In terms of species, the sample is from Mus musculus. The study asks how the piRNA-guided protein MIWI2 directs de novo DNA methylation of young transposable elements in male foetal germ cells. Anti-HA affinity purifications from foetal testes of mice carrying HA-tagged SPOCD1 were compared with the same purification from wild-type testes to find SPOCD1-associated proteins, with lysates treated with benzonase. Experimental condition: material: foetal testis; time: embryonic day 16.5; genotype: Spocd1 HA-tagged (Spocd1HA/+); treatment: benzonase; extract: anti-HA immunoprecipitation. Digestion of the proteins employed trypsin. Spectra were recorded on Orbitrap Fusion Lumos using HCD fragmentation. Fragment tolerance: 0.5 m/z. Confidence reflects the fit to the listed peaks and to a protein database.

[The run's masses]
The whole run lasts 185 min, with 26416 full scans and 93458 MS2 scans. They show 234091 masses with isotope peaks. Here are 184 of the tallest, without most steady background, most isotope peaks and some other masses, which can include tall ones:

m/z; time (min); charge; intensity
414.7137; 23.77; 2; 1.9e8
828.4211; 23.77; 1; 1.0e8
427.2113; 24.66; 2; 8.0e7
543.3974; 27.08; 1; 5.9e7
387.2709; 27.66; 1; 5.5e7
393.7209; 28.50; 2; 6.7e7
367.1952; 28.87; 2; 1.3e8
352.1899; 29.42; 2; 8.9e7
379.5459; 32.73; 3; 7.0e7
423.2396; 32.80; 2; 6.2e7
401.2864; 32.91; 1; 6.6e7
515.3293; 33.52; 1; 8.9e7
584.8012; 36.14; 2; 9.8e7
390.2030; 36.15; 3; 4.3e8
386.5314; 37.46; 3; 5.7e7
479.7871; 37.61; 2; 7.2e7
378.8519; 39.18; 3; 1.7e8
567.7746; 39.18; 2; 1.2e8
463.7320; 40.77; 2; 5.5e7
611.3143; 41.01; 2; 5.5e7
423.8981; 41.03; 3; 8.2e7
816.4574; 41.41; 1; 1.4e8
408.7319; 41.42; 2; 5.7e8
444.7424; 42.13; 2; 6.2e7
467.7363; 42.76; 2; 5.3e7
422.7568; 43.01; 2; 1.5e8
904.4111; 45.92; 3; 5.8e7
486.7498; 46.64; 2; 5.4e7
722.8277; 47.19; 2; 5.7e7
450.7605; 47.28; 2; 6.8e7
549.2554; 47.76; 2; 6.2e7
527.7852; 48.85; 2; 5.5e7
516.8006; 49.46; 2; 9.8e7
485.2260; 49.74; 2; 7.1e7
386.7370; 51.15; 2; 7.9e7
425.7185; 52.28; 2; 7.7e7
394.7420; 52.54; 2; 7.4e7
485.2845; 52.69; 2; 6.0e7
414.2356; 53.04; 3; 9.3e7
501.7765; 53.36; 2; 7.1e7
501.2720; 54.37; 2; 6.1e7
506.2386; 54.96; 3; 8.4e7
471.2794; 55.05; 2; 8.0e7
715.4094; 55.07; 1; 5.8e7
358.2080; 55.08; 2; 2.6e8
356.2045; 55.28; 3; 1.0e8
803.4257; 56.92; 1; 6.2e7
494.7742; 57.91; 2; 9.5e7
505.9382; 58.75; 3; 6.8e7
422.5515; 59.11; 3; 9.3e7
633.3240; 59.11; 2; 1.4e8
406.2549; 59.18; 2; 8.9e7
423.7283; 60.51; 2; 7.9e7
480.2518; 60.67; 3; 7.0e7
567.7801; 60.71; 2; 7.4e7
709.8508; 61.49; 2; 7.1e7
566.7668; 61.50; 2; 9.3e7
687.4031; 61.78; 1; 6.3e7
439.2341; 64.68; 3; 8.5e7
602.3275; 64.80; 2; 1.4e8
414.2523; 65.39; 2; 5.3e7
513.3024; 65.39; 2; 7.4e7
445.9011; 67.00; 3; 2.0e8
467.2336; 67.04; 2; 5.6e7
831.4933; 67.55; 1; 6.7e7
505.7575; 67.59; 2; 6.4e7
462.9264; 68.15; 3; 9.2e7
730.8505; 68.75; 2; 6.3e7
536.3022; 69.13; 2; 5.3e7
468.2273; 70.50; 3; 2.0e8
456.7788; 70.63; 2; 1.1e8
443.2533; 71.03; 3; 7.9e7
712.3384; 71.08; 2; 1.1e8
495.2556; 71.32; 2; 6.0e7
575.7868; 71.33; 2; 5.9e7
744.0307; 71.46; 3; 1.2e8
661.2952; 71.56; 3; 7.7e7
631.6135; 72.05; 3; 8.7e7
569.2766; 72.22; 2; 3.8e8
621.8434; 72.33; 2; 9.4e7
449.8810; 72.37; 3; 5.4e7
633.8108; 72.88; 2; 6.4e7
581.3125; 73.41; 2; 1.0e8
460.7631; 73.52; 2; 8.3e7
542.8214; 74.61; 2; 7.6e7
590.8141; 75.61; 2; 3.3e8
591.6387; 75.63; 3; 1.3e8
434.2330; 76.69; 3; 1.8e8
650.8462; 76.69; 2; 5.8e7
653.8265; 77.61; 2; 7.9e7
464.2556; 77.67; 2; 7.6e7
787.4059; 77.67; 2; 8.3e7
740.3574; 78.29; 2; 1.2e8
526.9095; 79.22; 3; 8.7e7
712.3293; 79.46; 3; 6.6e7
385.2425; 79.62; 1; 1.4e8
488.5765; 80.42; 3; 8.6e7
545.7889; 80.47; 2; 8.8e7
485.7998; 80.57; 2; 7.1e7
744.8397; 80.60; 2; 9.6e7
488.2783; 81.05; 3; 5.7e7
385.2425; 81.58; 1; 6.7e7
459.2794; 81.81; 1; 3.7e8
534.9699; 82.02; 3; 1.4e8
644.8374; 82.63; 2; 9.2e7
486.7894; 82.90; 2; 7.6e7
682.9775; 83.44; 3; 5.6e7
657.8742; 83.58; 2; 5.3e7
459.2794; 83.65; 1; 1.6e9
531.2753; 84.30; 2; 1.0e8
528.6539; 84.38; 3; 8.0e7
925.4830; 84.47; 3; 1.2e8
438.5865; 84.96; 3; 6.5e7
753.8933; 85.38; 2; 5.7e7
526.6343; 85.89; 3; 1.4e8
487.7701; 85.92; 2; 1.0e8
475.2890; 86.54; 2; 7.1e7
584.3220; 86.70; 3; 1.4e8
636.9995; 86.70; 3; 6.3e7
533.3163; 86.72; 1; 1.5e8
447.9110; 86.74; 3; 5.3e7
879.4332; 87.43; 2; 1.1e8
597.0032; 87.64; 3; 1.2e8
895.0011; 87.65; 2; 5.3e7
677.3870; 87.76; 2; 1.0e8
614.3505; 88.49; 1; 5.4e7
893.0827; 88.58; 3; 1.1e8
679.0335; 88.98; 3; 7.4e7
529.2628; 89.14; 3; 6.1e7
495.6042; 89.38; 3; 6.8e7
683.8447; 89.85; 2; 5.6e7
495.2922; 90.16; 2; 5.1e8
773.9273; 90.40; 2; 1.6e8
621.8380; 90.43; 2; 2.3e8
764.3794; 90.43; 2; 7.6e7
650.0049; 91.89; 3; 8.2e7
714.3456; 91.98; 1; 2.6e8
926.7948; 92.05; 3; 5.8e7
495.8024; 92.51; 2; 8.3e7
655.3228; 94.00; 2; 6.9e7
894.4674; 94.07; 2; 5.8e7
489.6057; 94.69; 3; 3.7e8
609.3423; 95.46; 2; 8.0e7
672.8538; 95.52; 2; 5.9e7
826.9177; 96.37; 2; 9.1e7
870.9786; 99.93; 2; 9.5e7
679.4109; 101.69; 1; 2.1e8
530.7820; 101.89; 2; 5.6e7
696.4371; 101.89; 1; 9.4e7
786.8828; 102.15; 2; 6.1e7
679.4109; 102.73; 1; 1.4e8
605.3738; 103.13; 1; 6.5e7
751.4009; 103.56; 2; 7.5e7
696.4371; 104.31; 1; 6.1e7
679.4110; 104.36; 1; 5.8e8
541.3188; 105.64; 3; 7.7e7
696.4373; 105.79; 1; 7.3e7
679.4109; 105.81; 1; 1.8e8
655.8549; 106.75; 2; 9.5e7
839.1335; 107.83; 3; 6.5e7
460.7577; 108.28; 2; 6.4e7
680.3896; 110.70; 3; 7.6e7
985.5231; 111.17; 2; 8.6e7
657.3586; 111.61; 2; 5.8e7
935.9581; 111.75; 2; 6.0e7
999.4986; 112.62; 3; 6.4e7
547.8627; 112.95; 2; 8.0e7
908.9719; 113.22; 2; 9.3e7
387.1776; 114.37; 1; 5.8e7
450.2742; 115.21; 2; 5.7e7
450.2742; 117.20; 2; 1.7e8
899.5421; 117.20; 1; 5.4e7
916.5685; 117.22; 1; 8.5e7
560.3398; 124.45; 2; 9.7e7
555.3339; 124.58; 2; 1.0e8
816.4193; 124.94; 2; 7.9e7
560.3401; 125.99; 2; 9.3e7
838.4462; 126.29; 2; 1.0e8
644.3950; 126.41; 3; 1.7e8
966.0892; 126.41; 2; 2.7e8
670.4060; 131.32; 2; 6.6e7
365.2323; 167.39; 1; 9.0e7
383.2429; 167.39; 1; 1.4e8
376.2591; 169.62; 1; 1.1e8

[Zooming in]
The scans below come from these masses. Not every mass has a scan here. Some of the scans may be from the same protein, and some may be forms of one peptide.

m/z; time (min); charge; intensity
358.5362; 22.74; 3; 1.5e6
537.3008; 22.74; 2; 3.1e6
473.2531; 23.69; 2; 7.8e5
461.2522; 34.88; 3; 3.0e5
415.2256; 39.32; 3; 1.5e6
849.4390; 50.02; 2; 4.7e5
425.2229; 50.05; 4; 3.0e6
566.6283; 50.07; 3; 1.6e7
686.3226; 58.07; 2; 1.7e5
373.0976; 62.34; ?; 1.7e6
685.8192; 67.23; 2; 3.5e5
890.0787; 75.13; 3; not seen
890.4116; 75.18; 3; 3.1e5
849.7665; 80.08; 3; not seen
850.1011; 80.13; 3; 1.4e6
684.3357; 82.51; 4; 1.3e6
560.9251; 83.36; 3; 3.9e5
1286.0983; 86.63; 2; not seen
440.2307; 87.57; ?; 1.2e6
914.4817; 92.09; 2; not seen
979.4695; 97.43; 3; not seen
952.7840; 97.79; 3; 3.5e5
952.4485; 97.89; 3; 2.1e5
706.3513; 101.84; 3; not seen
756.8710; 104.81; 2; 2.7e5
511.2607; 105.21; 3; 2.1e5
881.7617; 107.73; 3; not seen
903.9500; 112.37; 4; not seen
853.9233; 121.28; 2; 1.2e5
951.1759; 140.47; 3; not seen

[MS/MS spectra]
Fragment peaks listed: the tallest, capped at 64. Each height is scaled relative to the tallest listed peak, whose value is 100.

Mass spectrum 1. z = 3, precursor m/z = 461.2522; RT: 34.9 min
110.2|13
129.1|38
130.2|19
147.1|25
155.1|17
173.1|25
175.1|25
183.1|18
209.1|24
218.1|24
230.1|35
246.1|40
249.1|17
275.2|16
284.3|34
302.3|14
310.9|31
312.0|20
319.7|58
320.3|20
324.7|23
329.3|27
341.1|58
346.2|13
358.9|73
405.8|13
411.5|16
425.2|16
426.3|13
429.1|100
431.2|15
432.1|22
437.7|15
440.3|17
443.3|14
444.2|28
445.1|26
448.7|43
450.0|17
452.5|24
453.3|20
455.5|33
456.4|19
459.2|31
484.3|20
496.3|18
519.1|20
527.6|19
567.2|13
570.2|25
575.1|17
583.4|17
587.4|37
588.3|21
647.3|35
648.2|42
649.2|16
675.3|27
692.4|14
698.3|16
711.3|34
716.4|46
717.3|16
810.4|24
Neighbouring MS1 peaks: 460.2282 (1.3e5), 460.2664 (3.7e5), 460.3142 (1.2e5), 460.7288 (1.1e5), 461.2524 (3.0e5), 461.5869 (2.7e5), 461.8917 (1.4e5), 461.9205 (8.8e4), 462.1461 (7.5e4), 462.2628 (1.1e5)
Annotation:
147.1,y1 +K
218.1,y2 +A
346.2,y3 +Q
459.2,y4 +L
230.1,y4(2+)
587.4,y5 +Q
716.4,y6 +E
358.9,y6(2+)
209.1,b2 +AH
567.2,b5 +KET
284.3,b5(2+)
519.1,b9(2+)
129.1,y1-18
455.5,parent-18(3+)
110.2,immonium H
717.3,y6 iso1
First choice: AHKETVEQLQAK (99%)
Protein: Protein FAM76B (Fam76b, Q80XP8)

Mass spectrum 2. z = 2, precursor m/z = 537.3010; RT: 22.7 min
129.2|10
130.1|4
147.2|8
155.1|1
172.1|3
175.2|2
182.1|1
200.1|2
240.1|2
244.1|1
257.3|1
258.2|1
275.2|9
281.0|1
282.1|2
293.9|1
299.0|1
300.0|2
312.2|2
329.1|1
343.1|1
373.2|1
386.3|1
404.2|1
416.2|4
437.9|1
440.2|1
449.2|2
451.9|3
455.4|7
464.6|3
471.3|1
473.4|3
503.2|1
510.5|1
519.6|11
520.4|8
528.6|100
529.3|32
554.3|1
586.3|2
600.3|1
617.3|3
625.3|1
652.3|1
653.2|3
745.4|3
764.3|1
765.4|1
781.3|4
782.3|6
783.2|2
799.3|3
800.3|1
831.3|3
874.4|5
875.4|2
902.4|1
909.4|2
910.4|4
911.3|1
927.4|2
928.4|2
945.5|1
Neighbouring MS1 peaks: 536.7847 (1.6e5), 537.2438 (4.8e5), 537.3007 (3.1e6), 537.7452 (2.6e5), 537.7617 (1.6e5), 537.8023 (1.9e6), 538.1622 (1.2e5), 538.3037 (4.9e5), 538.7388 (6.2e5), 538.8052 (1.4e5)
Annotation:
147.2,y1 +K
275.2,y2 +K
617.3,y5 +NVE
745.4,y6 +K
874.4,y7 +E
473.4,y8(2+) +A
799.3,b7
129.2,y1-18
312.2,b3-17
653.2,b6-17
781.3,b7-18
782.3,b7-17
910.4,b8-17
172.1,a2
528.6,parent-18(2+)
529.3,parent-17(2+)
783.2,b7-17 iso1
800.3,b7 iso1
875.4,y7 iso1
911.3,b8-17 iso1
First choice: QAEKNVEKK (99%)
Protein: Large ribosomal subunit protein uL13 (Rpl13a, P19253)

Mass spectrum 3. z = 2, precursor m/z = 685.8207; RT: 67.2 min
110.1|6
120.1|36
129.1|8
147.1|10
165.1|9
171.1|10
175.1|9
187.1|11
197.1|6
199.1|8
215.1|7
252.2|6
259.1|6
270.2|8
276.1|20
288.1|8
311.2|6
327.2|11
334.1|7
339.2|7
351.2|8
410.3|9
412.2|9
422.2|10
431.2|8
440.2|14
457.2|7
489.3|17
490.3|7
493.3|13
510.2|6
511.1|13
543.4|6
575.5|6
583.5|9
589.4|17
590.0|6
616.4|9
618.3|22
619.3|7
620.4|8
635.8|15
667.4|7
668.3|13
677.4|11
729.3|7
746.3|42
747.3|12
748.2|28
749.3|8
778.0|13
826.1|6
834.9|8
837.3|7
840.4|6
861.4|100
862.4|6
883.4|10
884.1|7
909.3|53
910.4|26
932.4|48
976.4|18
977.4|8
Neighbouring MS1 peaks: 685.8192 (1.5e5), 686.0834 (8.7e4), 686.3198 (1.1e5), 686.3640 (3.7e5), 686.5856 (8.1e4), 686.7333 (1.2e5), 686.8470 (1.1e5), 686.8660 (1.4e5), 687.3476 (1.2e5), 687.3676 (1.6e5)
Annotation:
175.1,y1 +R
288.1,y2 +L
489.3,y4 +SN
618.3,y5 +E
746.3,y6 +Q
909.3,y7 +Y
187.1,b2 +AD
334.1,b3 +F
270.2,y2-18
729.3,y6-17
120.1,immonium F
490.3,y4 iso1
619.3,y5 iso1
747.3,y6 iso1
910.4,y7 iso1
First choice: ADFQYQESNLR (98%)
Protein: Protein FAM76B (Fam76b, Q80XP8)

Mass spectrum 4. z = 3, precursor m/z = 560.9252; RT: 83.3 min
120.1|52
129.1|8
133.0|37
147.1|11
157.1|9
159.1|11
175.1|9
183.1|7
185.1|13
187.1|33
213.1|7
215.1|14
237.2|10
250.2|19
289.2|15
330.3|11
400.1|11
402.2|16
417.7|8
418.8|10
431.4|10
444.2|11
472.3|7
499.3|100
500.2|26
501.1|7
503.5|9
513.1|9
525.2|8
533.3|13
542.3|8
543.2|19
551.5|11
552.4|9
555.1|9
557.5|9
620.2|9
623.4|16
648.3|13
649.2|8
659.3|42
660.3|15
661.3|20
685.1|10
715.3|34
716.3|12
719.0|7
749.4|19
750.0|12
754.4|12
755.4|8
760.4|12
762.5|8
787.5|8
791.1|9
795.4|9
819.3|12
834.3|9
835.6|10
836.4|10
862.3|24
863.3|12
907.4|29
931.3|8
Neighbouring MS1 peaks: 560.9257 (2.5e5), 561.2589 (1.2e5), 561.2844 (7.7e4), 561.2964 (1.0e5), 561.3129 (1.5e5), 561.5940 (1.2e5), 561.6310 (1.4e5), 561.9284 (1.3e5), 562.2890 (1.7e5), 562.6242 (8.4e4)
Annotation:
175.1,y1 +R
289.2,y3 +GG
402.2,y4 +L
499.3,y5 +P
250.2,y5(2+)
659.3,y6 +C[+57.0215]
330.3,y6(2+)
819.3,y7 +C[+57.0215]
237.2,b2 +VH
400.1,b3 +Y
513.1,b4 +L
715.3,b6 +SD
862.3,b7 +F
157.1,y1-18
215.1,y2-17
555.1,parent-18(3+)
120.1,immonium F
500.2,y5 iso1
660.3,y6 iso1
716.3,b6 iso1
863.3,b7 iso1
First choice: VHYLSDFC[+57.0215]C[+57.0215]PLGGR (99%)
Protein: Fanconi anemia core complex-associated protein 100 (Faap100, A2ACJ2)

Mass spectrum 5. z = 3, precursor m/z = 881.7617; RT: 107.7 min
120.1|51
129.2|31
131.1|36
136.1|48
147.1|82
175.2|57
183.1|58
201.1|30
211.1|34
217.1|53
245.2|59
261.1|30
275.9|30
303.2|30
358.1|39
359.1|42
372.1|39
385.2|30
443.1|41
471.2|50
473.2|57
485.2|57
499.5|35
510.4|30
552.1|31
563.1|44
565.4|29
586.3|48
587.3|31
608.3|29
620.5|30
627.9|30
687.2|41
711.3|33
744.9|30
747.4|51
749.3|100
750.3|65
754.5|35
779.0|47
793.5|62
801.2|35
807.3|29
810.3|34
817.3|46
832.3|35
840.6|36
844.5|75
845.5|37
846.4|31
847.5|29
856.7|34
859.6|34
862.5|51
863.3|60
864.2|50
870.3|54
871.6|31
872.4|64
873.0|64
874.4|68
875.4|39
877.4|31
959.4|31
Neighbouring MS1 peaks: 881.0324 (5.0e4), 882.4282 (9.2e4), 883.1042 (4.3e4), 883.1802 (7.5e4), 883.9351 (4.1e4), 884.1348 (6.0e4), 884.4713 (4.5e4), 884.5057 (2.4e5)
Annotation:
175.2,y1 +R
303.2,y2 +K
563.1,y4 +ME
749.3,y5 +W
862.5,y6 +I
793.5,y12(2+)
871.6,y14(2+) +GV
211.1,b2 +LP
358.1,b3 +F
471.2,b4 +L
586.3,b5 +D
959.4,b9
565.4,b11(2+) +VA
183.1,a2
120.1,immonium F
136.1,immonium Y
First choice: LPFLDSQTGVAQSNC[+57.0215]YIWMEKR (99%)
Protein: Zinc finger protein ubi-d4 (Dpf2, Q61103)

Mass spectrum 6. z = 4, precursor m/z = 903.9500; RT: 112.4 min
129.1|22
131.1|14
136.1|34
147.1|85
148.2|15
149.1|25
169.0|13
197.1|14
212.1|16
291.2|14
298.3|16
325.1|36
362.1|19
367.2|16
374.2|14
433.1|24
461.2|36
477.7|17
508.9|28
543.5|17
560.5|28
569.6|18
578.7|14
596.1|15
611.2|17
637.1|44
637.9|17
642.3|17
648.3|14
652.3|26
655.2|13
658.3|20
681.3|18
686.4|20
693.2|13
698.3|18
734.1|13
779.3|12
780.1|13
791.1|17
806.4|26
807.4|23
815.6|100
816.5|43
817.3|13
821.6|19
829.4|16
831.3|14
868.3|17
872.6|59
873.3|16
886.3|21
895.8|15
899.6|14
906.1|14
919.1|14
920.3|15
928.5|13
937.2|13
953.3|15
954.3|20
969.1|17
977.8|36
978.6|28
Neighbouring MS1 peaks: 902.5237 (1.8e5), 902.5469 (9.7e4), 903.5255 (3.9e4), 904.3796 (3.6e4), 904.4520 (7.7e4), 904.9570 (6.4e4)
Annotation:
374.2,y4
658.3,y8
637.1,y14(2+)
815.6,y17(2+) +PFL
872.6,y18(2+) +N
977.8,y20(2+) +PI
698.3,b6
569.6,b11(2+)
686.4,b13(2+) +YA
681.3,b6-17 or y21(3+)
899.6,parent-18(4+)
136.1,immonium Y
First choice: SEDPIRPAALSYANSSPINPFLN[+0.9840]GFHSAAAAAAAGR (65%)
Protein: Homeobox protein EMX2 (Emx2, Q04744), if the peptide is right

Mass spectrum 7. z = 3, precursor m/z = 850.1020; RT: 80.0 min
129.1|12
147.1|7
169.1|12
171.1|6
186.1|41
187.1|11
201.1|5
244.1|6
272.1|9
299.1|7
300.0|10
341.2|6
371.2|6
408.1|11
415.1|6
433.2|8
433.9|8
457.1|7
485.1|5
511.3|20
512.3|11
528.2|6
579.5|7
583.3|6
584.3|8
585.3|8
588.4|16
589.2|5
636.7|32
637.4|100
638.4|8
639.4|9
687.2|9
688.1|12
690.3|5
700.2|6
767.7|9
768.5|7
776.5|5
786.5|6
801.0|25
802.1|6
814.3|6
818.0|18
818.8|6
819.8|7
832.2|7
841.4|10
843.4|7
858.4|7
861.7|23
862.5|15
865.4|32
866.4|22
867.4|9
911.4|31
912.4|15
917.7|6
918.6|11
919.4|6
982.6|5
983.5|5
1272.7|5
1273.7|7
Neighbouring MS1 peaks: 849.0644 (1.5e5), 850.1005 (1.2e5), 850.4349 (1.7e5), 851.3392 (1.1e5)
Annotation:
272.1,y2 +PR
511.3,y5 +PAA
639.4,y6 +K
865.4,y8 +PE
433.2,y8(2+)
588.4,y12(2+)
1272.7,y13 +P
636.7,y13(2+)
767.7,y15(2+) +C[+57.0215]T
818.0,y16(2+) +T
861.7,y17(2+) +S
982.6,y19(2+) +EL
186.1,b2 +GQ
299.1,b3 +I
485.1,b5 +GE
584.3,b6 +V
169.1,b2-17
687.2,y14(2+) or b13(2+)
866.4,y8 iso1
First choice: GQIGEVELSTC[+57.0215]TPPGGVPEKPAAPR as its M+1 isotope (99%)
Protein: Fanconi anemia core complex-associated protein 100 (Faap100, A2ACJ2)

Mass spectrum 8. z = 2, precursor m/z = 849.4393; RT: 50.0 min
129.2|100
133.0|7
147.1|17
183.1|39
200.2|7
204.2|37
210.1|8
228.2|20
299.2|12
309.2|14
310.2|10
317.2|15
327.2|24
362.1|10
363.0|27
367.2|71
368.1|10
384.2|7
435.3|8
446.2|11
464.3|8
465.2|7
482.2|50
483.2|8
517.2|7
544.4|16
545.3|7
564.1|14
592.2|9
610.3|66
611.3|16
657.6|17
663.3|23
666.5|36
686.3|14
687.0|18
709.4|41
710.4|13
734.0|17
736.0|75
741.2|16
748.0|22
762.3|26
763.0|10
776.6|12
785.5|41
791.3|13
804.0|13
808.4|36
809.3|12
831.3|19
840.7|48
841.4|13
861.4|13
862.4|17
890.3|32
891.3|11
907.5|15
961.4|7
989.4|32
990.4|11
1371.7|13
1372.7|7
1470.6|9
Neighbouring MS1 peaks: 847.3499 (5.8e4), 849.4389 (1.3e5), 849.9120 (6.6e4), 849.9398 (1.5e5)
Annotation:
147.1,y1 +K
204.2,y2 +G
367.2,y3 +Y
482.2,y4 +D
610.3,y5 +K
709.4,y6 +V
808.4,y7 +V
907.5,y8 +V
1371.7,y12
686.3,y12(2+)
1470.6,y13 +V
736.0,y13(2+)
785.5,y14(2+) +V
228.2,b2 +KV
327.2,b3 +V
384.2,b4 +G
544.4,b5 +C[+57.0215]
791.3,b7 +SC[+57.0215]
890.3,b8 +V
989.4,b9 +V
666.5,b12(2+) +VKD
748.0,b13(2+) +Y
129.2,y1-18
464.3,y4-18
210.1,b2-18
309.2,b3-18
200.2,a2
299.2,a3
961.4,a9
776.6,b14(2+) or y14-18(2+)
840.7,parent-18(2+)
368.1,y3 iso1
483.2,y4 iso1
545.3,b5 iso1
611.3,y5 iso1
710.4,y6 iso1
809.3,y7 iso1
891.3,b8 iso1
990.4,b9 iso1
1372.7,y12 iso1
First choice: KVVGC[+57.0215]SC[+57.0215]VVVKDYGK (99%)
Protein: Small ribosomal subunit protein eS12 (Rps12, P63323)

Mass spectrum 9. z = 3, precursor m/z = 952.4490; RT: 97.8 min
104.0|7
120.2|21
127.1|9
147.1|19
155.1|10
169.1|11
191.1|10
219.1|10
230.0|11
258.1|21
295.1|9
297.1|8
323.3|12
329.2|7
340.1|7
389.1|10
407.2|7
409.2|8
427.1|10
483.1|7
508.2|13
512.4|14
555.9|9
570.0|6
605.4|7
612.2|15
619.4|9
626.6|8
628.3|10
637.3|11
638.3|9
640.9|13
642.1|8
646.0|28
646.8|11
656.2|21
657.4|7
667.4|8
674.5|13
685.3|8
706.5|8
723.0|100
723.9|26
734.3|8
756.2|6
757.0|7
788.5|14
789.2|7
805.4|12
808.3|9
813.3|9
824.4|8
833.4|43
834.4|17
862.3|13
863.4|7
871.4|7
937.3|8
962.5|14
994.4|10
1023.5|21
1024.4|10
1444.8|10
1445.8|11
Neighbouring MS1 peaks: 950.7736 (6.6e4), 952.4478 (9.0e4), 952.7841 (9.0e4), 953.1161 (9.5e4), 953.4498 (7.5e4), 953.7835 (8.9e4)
Annotation:
147.1,y1 +K
407.2,y3 +FL
508.2,y4 +T
637.3,y5 +E
833.4,y7 +PV
962.5,y8 +E
646.0,y11(2+) +PAC[+57.0215]
674.5,y12(2+) +G
1444.8,y13 +P
723.0,y13(2+)
788.5,y14(2+) +M
813.3,y22(3+)
219.1,b2 +FA
656.2,b7
824.4,b9 +PA
1023.5,b11 +QA
512.4,b11(2+)
640.9,b13(2+) +PC[+57.0215]
706.5,b14(2+) +M
389.1,y3-18
258.1,b3-18
329.2,b4-18
191.1,a2
628.3,a7
104.0,immonium M
657.4,b7 iso1
834.4,y7 iso1
1024.4,b11 iso1
1445.8,y13 iso1
First choice: FAGAATHPAQAPC[+57.0215]MPGPAC[+57.0215]EPVETFLK (99%)
Protein: Fanconi anemia core complex-associated protein 100 (Faap100, A2ACJ2)

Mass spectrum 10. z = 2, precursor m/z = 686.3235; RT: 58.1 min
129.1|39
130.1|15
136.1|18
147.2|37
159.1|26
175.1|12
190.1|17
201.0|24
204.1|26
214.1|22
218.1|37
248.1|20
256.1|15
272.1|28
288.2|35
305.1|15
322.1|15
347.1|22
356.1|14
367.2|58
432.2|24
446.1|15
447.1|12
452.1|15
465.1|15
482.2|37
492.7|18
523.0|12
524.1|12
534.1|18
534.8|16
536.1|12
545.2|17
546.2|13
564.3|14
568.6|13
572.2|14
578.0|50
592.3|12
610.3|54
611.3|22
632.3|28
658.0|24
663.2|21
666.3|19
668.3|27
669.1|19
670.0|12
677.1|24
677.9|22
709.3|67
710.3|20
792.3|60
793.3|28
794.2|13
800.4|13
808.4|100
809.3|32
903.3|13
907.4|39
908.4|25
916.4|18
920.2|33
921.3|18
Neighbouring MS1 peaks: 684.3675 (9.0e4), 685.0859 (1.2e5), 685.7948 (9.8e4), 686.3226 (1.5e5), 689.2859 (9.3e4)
Against scan 8, the neutral mass is about 326.23 Da lighter. Shared peaks include that scan's y1, y2, y3, y4, y5, y6, y7 and y8. Moved by the same mass: that scan's b5 to 218.1 (b2 here), b7 to 465.1 (b4 here), b8 to 564.3 (b5 here), b9 to 663.2 (b6 here).
Annotation:
147.2,y1 +K
204.1,y2 +G
367.2,y3 +Y
482.2,y4 +D
610.3,y5 +K
709.3,y6 +V
808.4,y7 +V
907.4,y8 +V
578.0,y10(2+) +SC[+57.0215]
658.0,y11(2+) +C[+57.0215]
218.1,b2 +GC[+57.0215]
305.1,b3 +S
465.1,b4 +C[+57.0215]
564.3,b5 +V
663.2,b6 +V
129.1,y1-18
592.3,y5-18
190.1,a2
136.1,immonium Y
611.3,y5 iso1
710.3,y6 iso1
809.3,y7 iso1
908.4,y8 iso1
First choice: GC[+57.0215]SC[+57.0215]VVVKDYGK (99%)
Protein: Small ribosomal subunit protein eS12 (Rps12, P63323)

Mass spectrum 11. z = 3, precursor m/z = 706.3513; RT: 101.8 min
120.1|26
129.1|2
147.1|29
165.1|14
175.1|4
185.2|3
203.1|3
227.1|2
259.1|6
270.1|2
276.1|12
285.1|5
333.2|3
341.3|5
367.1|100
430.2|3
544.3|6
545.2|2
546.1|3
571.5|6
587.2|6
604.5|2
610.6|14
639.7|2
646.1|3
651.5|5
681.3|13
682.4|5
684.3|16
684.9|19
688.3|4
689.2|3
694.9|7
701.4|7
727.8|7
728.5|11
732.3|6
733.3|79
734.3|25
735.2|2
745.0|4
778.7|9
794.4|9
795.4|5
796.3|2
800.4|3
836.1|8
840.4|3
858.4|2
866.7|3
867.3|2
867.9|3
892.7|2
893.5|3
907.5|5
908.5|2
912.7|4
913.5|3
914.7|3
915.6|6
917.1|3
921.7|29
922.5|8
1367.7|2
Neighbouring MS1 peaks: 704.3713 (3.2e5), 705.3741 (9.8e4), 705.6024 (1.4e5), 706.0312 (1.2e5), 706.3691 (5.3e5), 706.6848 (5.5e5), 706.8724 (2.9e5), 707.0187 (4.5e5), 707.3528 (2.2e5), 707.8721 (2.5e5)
Annotation:
175.1,y1 +R
544.3,y5
681.3,y6 +H
794.4,y7 +L
907.5,y8 +L
571.5,y10(2+) +SF
1367.7,y12 +PE
684.3,y12(2+)
727.8,y13(2+) +S
921.7,y17(2+)
276.1,b2 +FQ
333.2,b3 +G
259.1,b2-17
732.3,b7-18
733.3,b7-17
778.7,y14(2+) or b14-18(2+)
120.1,immonium F
682.4,y6 iso1
734.3,b7-17 iso1
795.4,y7 iso1
908.5,y8 iso1
First choice: FQGNDTSPESFLLHNALAR (99%)
Protein: Homeobox protein EMX2 (Emx2, Q04744)

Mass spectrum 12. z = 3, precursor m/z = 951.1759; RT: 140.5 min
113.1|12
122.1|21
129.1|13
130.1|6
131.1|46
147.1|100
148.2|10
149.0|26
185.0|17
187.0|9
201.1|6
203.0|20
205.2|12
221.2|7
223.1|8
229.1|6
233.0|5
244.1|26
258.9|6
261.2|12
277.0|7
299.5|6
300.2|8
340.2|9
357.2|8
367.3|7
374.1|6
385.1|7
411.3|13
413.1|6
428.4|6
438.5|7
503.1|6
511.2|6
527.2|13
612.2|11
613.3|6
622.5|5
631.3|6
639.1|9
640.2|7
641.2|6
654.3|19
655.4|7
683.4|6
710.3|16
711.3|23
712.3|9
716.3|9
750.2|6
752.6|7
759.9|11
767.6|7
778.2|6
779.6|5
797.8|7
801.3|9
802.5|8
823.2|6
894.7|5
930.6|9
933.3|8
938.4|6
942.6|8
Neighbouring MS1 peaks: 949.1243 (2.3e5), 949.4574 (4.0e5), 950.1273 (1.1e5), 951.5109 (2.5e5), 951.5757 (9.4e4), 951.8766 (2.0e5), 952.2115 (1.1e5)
Annotation:
147.1,y1 +K
244.1,y2 +P
357.2,y3 +L
654.3,y6 +PLS
801.3,y7 +F
716.3,y12(2+)
229.1,b2 +EV
385.1,b4 +VG
527.2,b6 +AA
711.3,b8 +LA
129.1,y1-18
340.2,y3-17
201.1,a2
300.2,a3
683.4,a8
655.4,y6 iso1
712.3,b8 iso1
First choice: EVVGAALAPSDPLEAPYLEQFPLSLPK (90%)
Protein: Fanconi anemia core complex-associated protein 100 (Faap100, A2ACJ2)

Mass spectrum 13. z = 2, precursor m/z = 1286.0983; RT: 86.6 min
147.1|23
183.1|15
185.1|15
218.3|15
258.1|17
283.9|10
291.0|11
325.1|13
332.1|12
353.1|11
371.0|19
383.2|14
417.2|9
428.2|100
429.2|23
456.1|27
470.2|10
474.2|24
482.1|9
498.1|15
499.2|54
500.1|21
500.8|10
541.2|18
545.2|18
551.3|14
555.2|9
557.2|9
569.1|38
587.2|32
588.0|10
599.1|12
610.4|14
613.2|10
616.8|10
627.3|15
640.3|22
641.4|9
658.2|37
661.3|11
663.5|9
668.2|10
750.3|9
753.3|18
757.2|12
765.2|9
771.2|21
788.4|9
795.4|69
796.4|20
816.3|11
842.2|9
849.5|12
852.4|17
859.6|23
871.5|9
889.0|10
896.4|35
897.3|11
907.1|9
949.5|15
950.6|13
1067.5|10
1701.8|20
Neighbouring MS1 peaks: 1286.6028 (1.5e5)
Annotation:
147.1,y1 +K
428.2,y4 +PLA
499.2,y5 +A
627.3,y6 +Q
795.4,y8 +PA
896.4,y9 +T
185.1,b2 +LA
587.2,b6
658.2,b7 +A
771.2,b8 +L
482.1,y5-17
383.2,b4-18
498.1,b5-18
569.1,b6-18
640.3,b7-18
753.3,b8-18
852.4,b9-18
429.2,y4 iso1
500.1,y5 iso1
588.0,b6 iso1
641.4,b7-18 iso1
796.4,y8 iso1
897.3,y9 iso1
First choice: LASEDAALVDDDEESDTPAQAPLAK (99%)
Protein: Coiled-coil and C2 domain-containing protein 1B (Cc2d1b, Q8BRN9)

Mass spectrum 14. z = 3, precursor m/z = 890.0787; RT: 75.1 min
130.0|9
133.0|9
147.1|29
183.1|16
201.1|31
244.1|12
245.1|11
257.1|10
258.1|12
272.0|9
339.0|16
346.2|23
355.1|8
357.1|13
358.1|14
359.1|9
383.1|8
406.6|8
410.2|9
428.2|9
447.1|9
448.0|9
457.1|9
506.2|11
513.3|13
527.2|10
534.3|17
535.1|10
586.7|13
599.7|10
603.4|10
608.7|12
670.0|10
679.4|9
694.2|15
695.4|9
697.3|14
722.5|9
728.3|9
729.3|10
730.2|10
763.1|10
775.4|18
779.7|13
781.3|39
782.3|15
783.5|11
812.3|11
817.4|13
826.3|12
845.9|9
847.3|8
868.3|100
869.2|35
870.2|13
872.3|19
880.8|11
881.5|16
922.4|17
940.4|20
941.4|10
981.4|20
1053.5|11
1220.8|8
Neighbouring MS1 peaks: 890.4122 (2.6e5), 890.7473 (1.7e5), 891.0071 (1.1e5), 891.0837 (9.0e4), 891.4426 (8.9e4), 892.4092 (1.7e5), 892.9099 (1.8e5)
Annotation:
147.1,y1 +K
346.2,y3 +AQ
447.1,y4 +T
534.3,y5 +S
694.2,y6 +C[+57.0215]
781.3,y7 +S
868.3,y8 +S
981.4,y9 +L
728.3,y13(2+)
1220.8,y21(2+)
357.1,b3 +EVQ
428.2,b4 +A
697.3,b6 +LR
940.4,b8 +DQ
1053.5,b9 +L
722.5,b12(2+) +C[+57.0215]TE
779.7,b13(2+) +D
130.0,y1-17
257.1,y2-18
258.1,y2-17
410.2,b4-18
922.4,b8-18
201.1,a2
782.3,y7 iso1
869.2,y8 iso1
941.4,b8 iso1
First choice: EVQALRDQLC[+57.0215]TEDELSSC[+57.0215]STAQK (99%)
Protein: Fanconi anemia core complex-associated protein 100 (Faap100, A2ACJ2)

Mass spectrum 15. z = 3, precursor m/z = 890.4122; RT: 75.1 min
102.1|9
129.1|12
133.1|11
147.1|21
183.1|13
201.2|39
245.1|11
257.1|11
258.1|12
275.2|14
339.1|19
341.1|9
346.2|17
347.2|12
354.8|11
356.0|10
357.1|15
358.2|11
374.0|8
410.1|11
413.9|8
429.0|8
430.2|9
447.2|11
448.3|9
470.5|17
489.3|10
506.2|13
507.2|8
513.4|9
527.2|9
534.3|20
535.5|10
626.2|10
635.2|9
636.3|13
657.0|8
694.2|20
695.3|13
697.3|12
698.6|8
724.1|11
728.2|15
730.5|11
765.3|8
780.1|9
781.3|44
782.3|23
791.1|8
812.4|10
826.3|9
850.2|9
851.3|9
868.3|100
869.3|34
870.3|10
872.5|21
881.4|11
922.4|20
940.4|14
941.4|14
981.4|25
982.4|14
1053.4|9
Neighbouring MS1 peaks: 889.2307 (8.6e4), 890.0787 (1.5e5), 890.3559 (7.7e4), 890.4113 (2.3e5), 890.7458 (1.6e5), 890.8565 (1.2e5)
Annotation:
147.1,y1 +K
275.2,y2 +Q
346.2,y3 +A
447.2,y4 +T
534.3,y5 +S
694.2,y6 +C[+57.0215]
781.3,y7 +S
868.3,y8 +S
981.4,y9 +L
728.2,y13(2+)
357.1,b3 +EVQ
697.3,b6 +ALR
812.4,b7 +D
940.4,b8 +Q
1053.4,b9 +L
527.2,b9(2+)
780.1,b13(2+)
257.1,y2-18
258.1,y2-17
430.2,y4-17
851.3,y8-17
339.1,b3-18
410.1,b4-18
922.4,b8-18
201.2,a2
782.3,y7 iso1
869.3,y8 iso1
982.4,y9 iso1
First choice: EVQALRDQLC[+57.0215]TEDELSSC[+57.0215]STAQK as its M+1 isotope (99%)
Protein: Fanconi anemia core complex-associated protein 100 (Faap100, A2ACJ2)

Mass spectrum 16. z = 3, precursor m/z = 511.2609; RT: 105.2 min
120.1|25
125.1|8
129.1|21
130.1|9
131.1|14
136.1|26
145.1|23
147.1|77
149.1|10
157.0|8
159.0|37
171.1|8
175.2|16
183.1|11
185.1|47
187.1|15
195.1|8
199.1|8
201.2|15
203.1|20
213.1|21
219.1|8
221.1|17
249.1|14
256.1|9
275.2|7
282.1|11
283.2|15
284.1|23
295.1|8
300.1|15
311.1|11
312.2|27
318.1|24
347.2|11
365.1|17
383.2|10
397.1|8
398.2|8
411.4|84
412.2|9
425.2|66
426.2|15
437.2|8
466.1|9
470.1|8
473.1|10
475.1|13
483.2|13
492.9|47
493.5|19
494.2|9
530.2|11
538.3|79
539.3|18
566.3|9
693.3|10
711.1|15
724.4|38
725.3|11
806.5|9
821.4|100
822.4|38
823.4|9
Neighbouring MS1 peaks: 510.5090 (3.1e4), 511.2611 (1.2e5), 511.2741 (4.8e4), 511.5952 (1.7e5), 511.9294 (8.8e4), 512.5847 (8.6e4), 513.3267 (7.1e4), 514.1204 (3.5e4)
Annotation:
175.2,y1 +R
312.2,y2 +H
425.2,y3 +I
538.3,y4 +L
724.4,y5 +W
821.4,y6 +P
411.4,y6(2+)
492.9,y7(2+) +Y
566.3,y8(2+) +F
300.1,b3 +DPS
295.1,y2-17
195.1,b2-18
530.2,b5-18
185.1,a2
213.1,b2 or y3(2+)
120.1,immonium F
136.1,immonium Y
159.0,immonium W
426.2,y3 iso1
539.3,y4 iso1
725.3,y5 iso1
822.4,y6 iso1
First choice: DPSTFYPWLIHR (99%)
Protein: Homeobox protein EMX2 (Emx2, Q04744)

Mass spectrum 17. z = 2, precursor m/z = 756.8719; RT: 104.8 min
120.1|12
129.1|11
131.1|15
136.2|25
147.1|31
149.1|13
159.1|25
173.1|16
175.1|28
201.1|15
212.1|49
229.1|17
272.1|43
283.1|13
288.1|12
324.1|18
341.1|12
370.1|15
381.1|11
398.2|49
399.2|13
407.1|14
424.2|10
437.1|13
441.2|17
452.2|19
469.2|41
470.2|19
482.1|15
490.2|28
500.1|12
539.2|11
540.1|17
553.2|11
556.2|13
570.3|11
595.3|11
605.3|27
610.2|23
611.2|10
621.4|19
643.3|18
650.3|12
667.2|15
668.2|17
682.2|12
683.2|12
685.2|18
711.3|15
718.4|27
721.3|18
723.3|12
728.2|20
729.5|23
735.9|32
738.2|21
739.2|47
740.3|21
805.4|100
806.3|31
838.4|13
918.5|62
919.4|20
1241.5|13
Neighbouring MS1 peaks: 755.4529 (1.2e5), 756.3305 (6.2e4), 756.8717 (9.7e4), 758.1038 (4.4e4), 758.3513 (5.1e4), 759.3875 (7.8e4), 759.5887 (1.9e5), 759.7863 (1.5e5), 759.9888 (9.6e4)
Annotation:
175.1,y1 +R
490.2,y4 +SLD
605.3,y5 +D
718.4,y6 +L
805.4,y7 +S
918.5,y8 +L
1241.5,y10 +YC[+57.0215]
621.4,y10(2+)
159.1,b2 +TG
272.1,b3 +I
595.3,b5 +YC[+57.0215]
131.1,a2
407.1,a4
136.2,immonium Y
806.3,y7 iso1
919.4,y8 iso1
First choice: TGIYC[+57.0215]LSLDSLDR (99%)
Protein: Fanconi anemia core complex-associated protein 100 (Faap100, A2ACJ2)

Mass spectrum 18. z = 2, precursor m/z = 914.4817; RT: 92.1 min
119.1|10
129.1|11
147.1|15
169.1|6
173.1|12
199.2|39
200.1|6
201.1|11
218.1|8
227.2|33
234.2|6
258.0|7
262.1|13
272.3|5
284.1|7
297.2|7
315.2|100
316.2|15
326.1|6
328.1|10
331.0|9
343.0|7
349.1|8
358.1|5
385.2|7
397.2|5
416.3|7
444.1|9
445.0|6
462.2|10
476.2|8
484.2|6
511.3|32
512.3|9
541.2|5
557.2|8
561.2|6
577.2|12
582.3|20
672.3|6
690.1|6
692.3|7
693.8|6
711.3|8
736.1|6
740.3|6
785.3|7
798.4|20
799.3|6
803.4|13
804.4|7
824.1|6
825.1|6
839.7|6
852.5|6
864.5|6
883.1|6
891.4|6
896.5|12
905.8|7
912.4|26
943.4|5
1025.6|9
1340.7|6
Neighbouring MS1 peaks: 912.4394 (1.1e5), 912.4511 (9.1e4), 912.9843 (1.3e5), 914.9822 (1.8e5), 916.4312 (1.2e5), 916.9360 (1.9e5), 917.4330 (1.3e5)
Annotation:
147.1,y1 +K
218.1,y2 +A
315.2,y3 +P
511.3,y5 +PV
582.3,y6 +A
711.3,y7 +E
798.4,y8 +S
912.4,y9 +N
1025.6,y10 +L
1340.7,y13 +SLD
227.2,b2 +LI
328.1,b3 +T
803.4,b7
129.1,y1-18
201.1,y2-17
297.2,y3-18
397.2,y4-17
557.2,b5-18
785.3,b7-18
199.2,a2
512.3,y5 iso1
799.3,y8 iso1
804.4,b7 iso1
First choice: LITC[+57.0215]SLDLNSEAPVPAK (99%)
Protein: Fanconi anemia core complex-associated protein 100 (Faap100, A2ACJ2)

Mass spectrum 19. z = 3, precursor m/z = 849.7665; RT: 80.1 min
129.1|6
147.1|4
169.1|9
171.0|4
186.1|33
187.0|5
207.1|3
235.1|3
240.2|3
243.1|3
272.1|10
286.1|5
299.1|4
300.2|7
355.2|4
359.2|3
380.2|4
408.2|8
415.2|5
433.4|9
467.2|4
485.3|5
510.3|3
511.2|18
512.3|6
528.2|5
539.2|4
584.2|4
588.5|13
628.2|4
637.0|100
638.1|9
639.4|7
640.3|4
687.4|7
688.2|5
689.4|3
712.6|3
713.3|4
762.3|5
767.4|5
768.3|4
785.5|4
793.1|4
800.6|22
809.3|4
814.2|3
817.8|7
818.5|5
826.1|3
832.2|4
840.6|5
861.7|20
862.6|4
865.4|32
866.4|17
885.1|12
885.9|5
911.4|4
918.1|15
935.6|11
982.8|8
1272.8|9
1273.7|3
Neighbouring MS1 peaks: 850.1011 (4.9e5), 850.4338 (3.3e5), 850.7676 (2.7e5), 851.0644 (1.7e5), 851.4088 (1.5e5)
Annotation:
272.1,y2 +PR
511.2,y5 +PAA
639.4,y6 +K
865.4,y8 +PE
433.4,y8(2+)
588.5,y12(2+)
1272.8,y13 +P
637.0,y13(2+)
767.4,y15(2+) +C[+57.0215]T
861.7,y17(2+) +ST
918.1,y18(2+) +L
982.8,y19(2+) +E
186.1,b2 +GQ
299.1,b3 +I
485.3,b5 +GE
584.2,b6 +V
713.3,b7 +E
169.1,b2-17
467.2,b5-18
512.3,y5 iso1
640.3,y6 iso1
866.4,y8 iso1
1273.7,y13 iso1
First choice: GQIGEVELSTC[+57.0215]TPPGGVPEKPAAPR (99%)
Protein: Fanconi anemia core complex-associated protein 100 (Faap100, A2ACJ2)

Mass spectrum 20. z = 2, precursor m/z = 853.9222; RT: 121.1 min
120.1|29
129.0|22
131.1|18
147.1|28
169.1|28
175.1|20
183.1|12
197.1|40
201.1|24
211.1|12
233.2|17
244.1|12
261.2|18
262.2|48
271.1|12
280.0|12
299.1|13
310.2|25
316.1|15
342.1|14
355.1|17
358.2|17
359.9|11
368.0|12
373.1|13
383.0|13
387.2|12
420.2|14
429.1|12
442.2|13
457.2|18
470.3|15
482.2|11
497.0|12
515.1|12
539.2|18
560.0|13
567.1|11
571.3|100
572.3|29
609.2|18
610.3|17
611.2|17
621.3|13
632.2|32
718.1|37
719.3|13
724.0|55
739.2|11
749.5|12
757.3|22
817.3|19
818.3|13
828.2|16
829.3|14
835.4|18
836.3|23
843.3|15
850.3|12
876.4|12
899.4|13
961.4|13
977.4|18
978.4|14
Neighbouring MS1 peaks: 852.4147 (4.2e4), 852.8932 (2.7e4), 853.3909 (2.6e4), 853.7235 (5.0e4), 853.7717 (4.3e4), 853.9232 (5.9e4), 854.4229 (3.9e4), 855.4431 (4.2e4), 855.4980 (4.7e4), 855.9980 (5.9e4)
Annotation:
175.1,y1 +R
262.2,y2 +S
571.3,y5 +PPD
718.1,y6 +F
817.3,y7 +V
977.4,y8 +C[+57.0215]
724.0,y12(2+)
261.2,b2 +FL
358.2,b3 +P
233.2,a2
244.1,y2-18 or b2-17
457.2,b4 or y4-17
572.3,y5 iso1
719.3,y6 iso1
818.3,y7 iso1
978.4,y8 iso1
First choice: FLPVLC[+57.0215]C[+57.0215]VFPPDSR (99%)
Protein: Fanconi anemia core complex-associated protein 100 (Faap100, A2ACJ2)

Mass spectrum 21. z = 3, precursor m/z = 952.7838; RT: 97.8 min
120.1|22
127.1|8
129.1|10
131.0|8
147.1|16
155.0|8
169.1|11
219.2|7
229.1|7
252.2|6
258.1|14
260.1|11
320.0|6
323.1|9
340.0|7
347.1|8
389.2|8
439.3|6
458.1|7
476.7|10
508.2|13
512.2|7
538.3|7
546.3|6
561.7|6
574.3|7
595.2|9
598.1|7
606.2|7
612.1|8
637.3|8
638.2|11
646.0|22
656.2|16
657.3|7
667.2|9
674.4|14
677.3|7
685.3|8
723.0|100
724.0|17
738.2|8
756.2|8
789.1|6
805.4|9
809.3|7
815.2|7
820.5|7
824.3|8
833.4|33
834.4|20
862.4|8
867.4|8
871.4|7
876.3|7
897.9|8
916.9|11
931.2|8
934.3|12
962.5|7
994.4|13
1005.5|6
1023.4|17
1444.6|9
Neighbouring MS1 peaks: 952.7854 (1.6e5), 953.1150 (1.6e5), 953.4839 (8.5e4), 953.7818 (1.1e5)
Annotation:
147.1,y1 +K
260.1,y2 +L
508.2,y4 +TF
637.3,y5 +E
833.4,y7 +PV
962.5,y8 +E
561.7,y9(2+) +C[+57.0215]
646.0,y11(2+) +PA
674.4,y12(2+) +G
1444.6,y13 +P
723.0,y13(2+)
916.9,y16(2+) +PC[+57.0215]M
347.1,b4
656.2,b7 +ATH
824.3,b9 +PA
476.7,b10(2+) +Q
1023.4,b11 +A
512.2,b11(2+)
867.4,b18(2+)
389.2,y3-18
258.1,b3-18
638.2,b7-18
934.3,b10-18
1005.5,b11-18
120.1,immonium F
657.3,b7 iso1
834.4,y7 iso1
First choice: FAGAATHPAQAPC[+57.0215]MPGPAC[+57.0215]EPVETFLK as its M+1 isotope (99%)
Protein: Fanconi anemia core complex-associated protein 100 (Faap100, A2ACJ2)

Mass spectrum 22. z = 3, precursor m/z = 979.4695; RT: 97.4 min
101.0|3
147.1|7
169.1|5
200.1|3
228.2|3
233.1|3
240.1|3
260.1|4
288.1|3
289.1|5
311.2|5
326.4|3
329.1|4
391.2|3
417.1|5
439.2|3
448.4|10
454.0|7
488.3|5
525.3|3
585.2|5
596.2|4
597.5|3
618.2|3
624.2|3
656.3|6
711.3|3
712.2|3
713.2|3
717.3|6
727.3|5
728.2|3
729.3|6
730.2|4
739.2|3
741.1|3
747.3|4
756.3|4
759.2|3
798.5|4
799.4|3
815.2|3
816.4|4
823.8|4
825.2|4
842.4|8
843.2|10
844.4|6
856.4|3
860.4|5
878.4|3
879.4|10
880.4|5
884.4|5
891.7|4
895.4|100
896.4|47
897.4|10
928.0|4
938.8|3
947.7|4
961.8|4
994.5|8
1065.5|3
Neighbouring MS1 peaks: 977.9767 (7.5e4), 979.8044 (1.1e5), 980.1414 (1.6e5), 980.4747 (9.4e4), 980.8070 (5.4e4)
Annotation:
329.1,y3 +GPR
585.2,y6 +QAG
656.3,y7 +A
727.3,y8 +A
798.5,y9 +A
895.4,y10 +P
448.4,y10(2+)
994.5,y11 +V
1065.5,y12 +A
288.1,b2 +TW
618.2,b5 +DNT
747.3,b6 +E
860.4,b7 +L
311.2,y3-18
878.4,y10-17
729.3,b6-18
842.4,b7-18
843.2,b7-17
260.1,a2
728.2,y8 iso1
844.4,b7-17 iso1
896.4,y10 iso1
First choice: TWDNTELPVEQAAC[+57.0215]QQAVPAAAQAGGPR (99%)
Protein: Coiled-coil and C2 domain-containing protein 1B (Cc2d1b, Q8BRN9)

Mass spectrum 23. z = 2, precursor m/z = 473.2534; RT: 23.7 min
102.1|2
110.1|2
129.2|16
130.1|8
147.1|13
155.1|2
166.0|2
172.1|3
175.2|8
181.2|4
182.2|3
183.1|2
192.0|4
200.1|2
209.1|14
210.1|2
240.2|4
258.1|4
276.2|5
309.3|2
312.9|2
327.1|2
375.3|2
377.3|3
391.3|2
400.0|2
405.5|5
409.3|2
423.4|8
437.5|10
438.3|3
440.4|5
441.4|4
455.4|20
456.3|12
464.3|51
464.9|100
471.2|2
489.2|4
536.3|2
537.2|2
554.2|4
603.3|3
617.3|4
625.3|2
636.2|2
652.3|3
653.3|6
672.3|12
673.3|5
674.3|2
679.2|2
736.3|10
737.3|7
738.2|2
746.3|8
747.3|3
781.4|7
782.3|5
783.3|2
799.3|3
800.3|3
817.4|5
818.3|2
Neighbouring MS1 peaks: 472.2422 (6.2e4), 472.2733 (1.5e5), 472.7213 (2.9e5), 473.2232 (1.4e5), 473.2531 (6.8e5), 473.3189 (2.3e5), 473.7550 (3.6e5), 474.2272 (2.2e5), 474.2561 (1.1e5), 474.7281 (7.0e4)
Against scan 2, the neutral mass is about 128.10 Da lighter. Shared peaks include that scan's b7 and y1. Shifted by that mass: scan 2's y5 to 489.2 (y4 here), y6 to 617.3 (y5 here), y7 to 746.3 (y6 here).
Annotation:
147.1,y1 +K
276.2,y2 +E
375.3,y3 +V
489.2,y4 +N
617.3,y5 +K
746.3,y6 +E
817.4,y7 +A
200.1,b2 +QA
799.3,b7
129.2,y1-18
258.1,y2-18
471.2,y4-18
554.2,b5-17
652.3,b6-18
653.3,b6-17
781.4,b7-18
172.1,a2
464.3,parent-18(2+)
747.3,y6 iso1
818.3,y7 iso1
First choice: QAEKNVEK (99%)
Protein: Large ribosomal subunit protein uL13 (Rpl13a, P19253)

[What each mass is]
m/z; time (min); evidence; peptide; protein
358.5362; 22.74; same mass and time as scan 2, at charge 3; QAEKNVEKK; Rpl13a
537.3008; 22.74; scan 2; QAEKNVEKK; Rpl13a
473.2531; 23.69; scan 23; QAEKNVEK; Rpl13a
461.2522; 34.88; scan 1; AHKETVEQLQAK; Fam76b
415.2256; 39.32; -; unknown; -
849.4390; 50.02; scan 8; KVVGC[+57.0215]SC[+57.0215]VVVKDYGK; Rps12
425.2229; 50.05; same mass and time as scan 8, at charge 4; KVVGC[+57.0215]SC[+57.0215]VVVKDYGK; Rps12
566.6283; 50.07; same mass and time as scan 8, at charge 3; KVVGC[+57.0215]SC[+57.0215]VVVKDYGK; Rps12
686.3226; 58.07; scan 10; GC[+57.0215]SC[+57.0215]VVVKDYGK; Rps12
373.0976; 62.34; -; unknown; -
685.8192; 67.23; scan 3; ADFQYQESNLR; Fam76b
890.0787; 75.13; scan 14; EVQALRDQLC[+57.0215]TEDELSSC[+57.0215]STAQK; Faap100
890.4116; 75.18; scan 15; EVQALRDQLC[+57.0215]TEDELSSC[+57.0215]STAQK as its M+1 isotope; Faap100
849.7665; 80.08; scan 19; GQIGEVELSTC[+57.0215]TPPGGVPEKPAAPR; Faap100
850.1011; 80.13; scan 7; GQIGEVELSTC[+57.0215]TPPGGVPEKPAAPR as its M+1 isotope; Faap100
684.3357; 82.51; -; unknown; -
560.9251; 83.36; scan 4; VHYLSDFC[+57.0215]C[+57.0215]PLGGR; Faap100
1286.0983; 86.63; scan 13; LASEDAALVDDDEESDTPAQAPLAK; Cc2d1b
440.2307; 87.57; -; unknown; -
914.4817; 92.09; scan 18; LITC[+57.0215]SLDLNSEAPVPAK; Faap100
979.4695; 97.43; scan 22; TWDNTELPVEQAAC[+57.0215]QQAVPAAAQAGGPR; Cc2d1b
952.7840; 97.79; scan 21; FAGAATHPAQAPC[+57.0215]MPGPAC[+57.0215]EPVETFLK as its M+1 isotope; Faap100
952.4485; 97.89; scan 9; FAGAATHPAQAPC[+57.0215]MPGPAC[+57.0215]EPVETFLK; Faap100
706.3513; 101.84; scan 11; FQGNDTSPESFLLHNALAR; Emx2
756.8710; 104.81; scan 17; TGIYC[+57.0215]LSLDSLDR; Faap100
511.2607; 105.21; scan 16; DPSTFYPWLIHR; Emx2
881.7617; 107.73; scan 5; LPFLDSQTGVAQSNC[+57.0215]YIWMEKR; Dpf2
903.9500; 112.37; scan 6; SEDPIRPAALSYANSSPINPFLN[+0.9840]GFHSAAAAAAAGR (uncertain); Emx2, if the peptide is right
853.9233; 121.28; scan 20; FLPVLC[+57.0215]C[+57.0215]VFPPDSR; Faap100
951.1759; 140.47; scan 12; EVVGAALAPSDPLEAPYLEQFPLSLPK; Faap100

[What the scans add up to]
- Scans 1 and 3: 2 peptides of Protein FAM76B (Fam76b, Q80XP8). These scans cover residues 282-292 and 301-312 of its 339 residues.
- Scans 2 and 23: 2 peptides of Large ribosomal subunit protein uL13 (Rpl13a, P19253). These scans cover residues 180-188 of its 203 residues.
- Scans 4, 7, 9, 12, 14, 15, 17, 18, 19, 20 and 21: 8 peptides of Fanconi anemia core complex-associated protein 100 (Faap100, A2ACJ2). These scans cover residues 8-21, 83-95, 166-204, 427-443, 606-632, 653-679 and 841-863 of its 879 residues.
- Scans 8 and 10: 2 peptides of Small ribosomal subunit protein eS12 (Rps12, P63323). These scans cover residues 102-116 of its 132 residues.
- Scans 11 and 16: 2 peptides of Homeobox protein EMX2 (Emx2, Q04744). These scans cover residues 116-127 and 135-153 of its 253 residues. Scan 6 may belong here too.
- Scans 13 and 22: 2 peptides of Coiled-coil and C2 domain-containing protein 1B (Cc2d1b, Q8BRN9). These scans cover residues 136-163 and 470-494 of its 848 residues.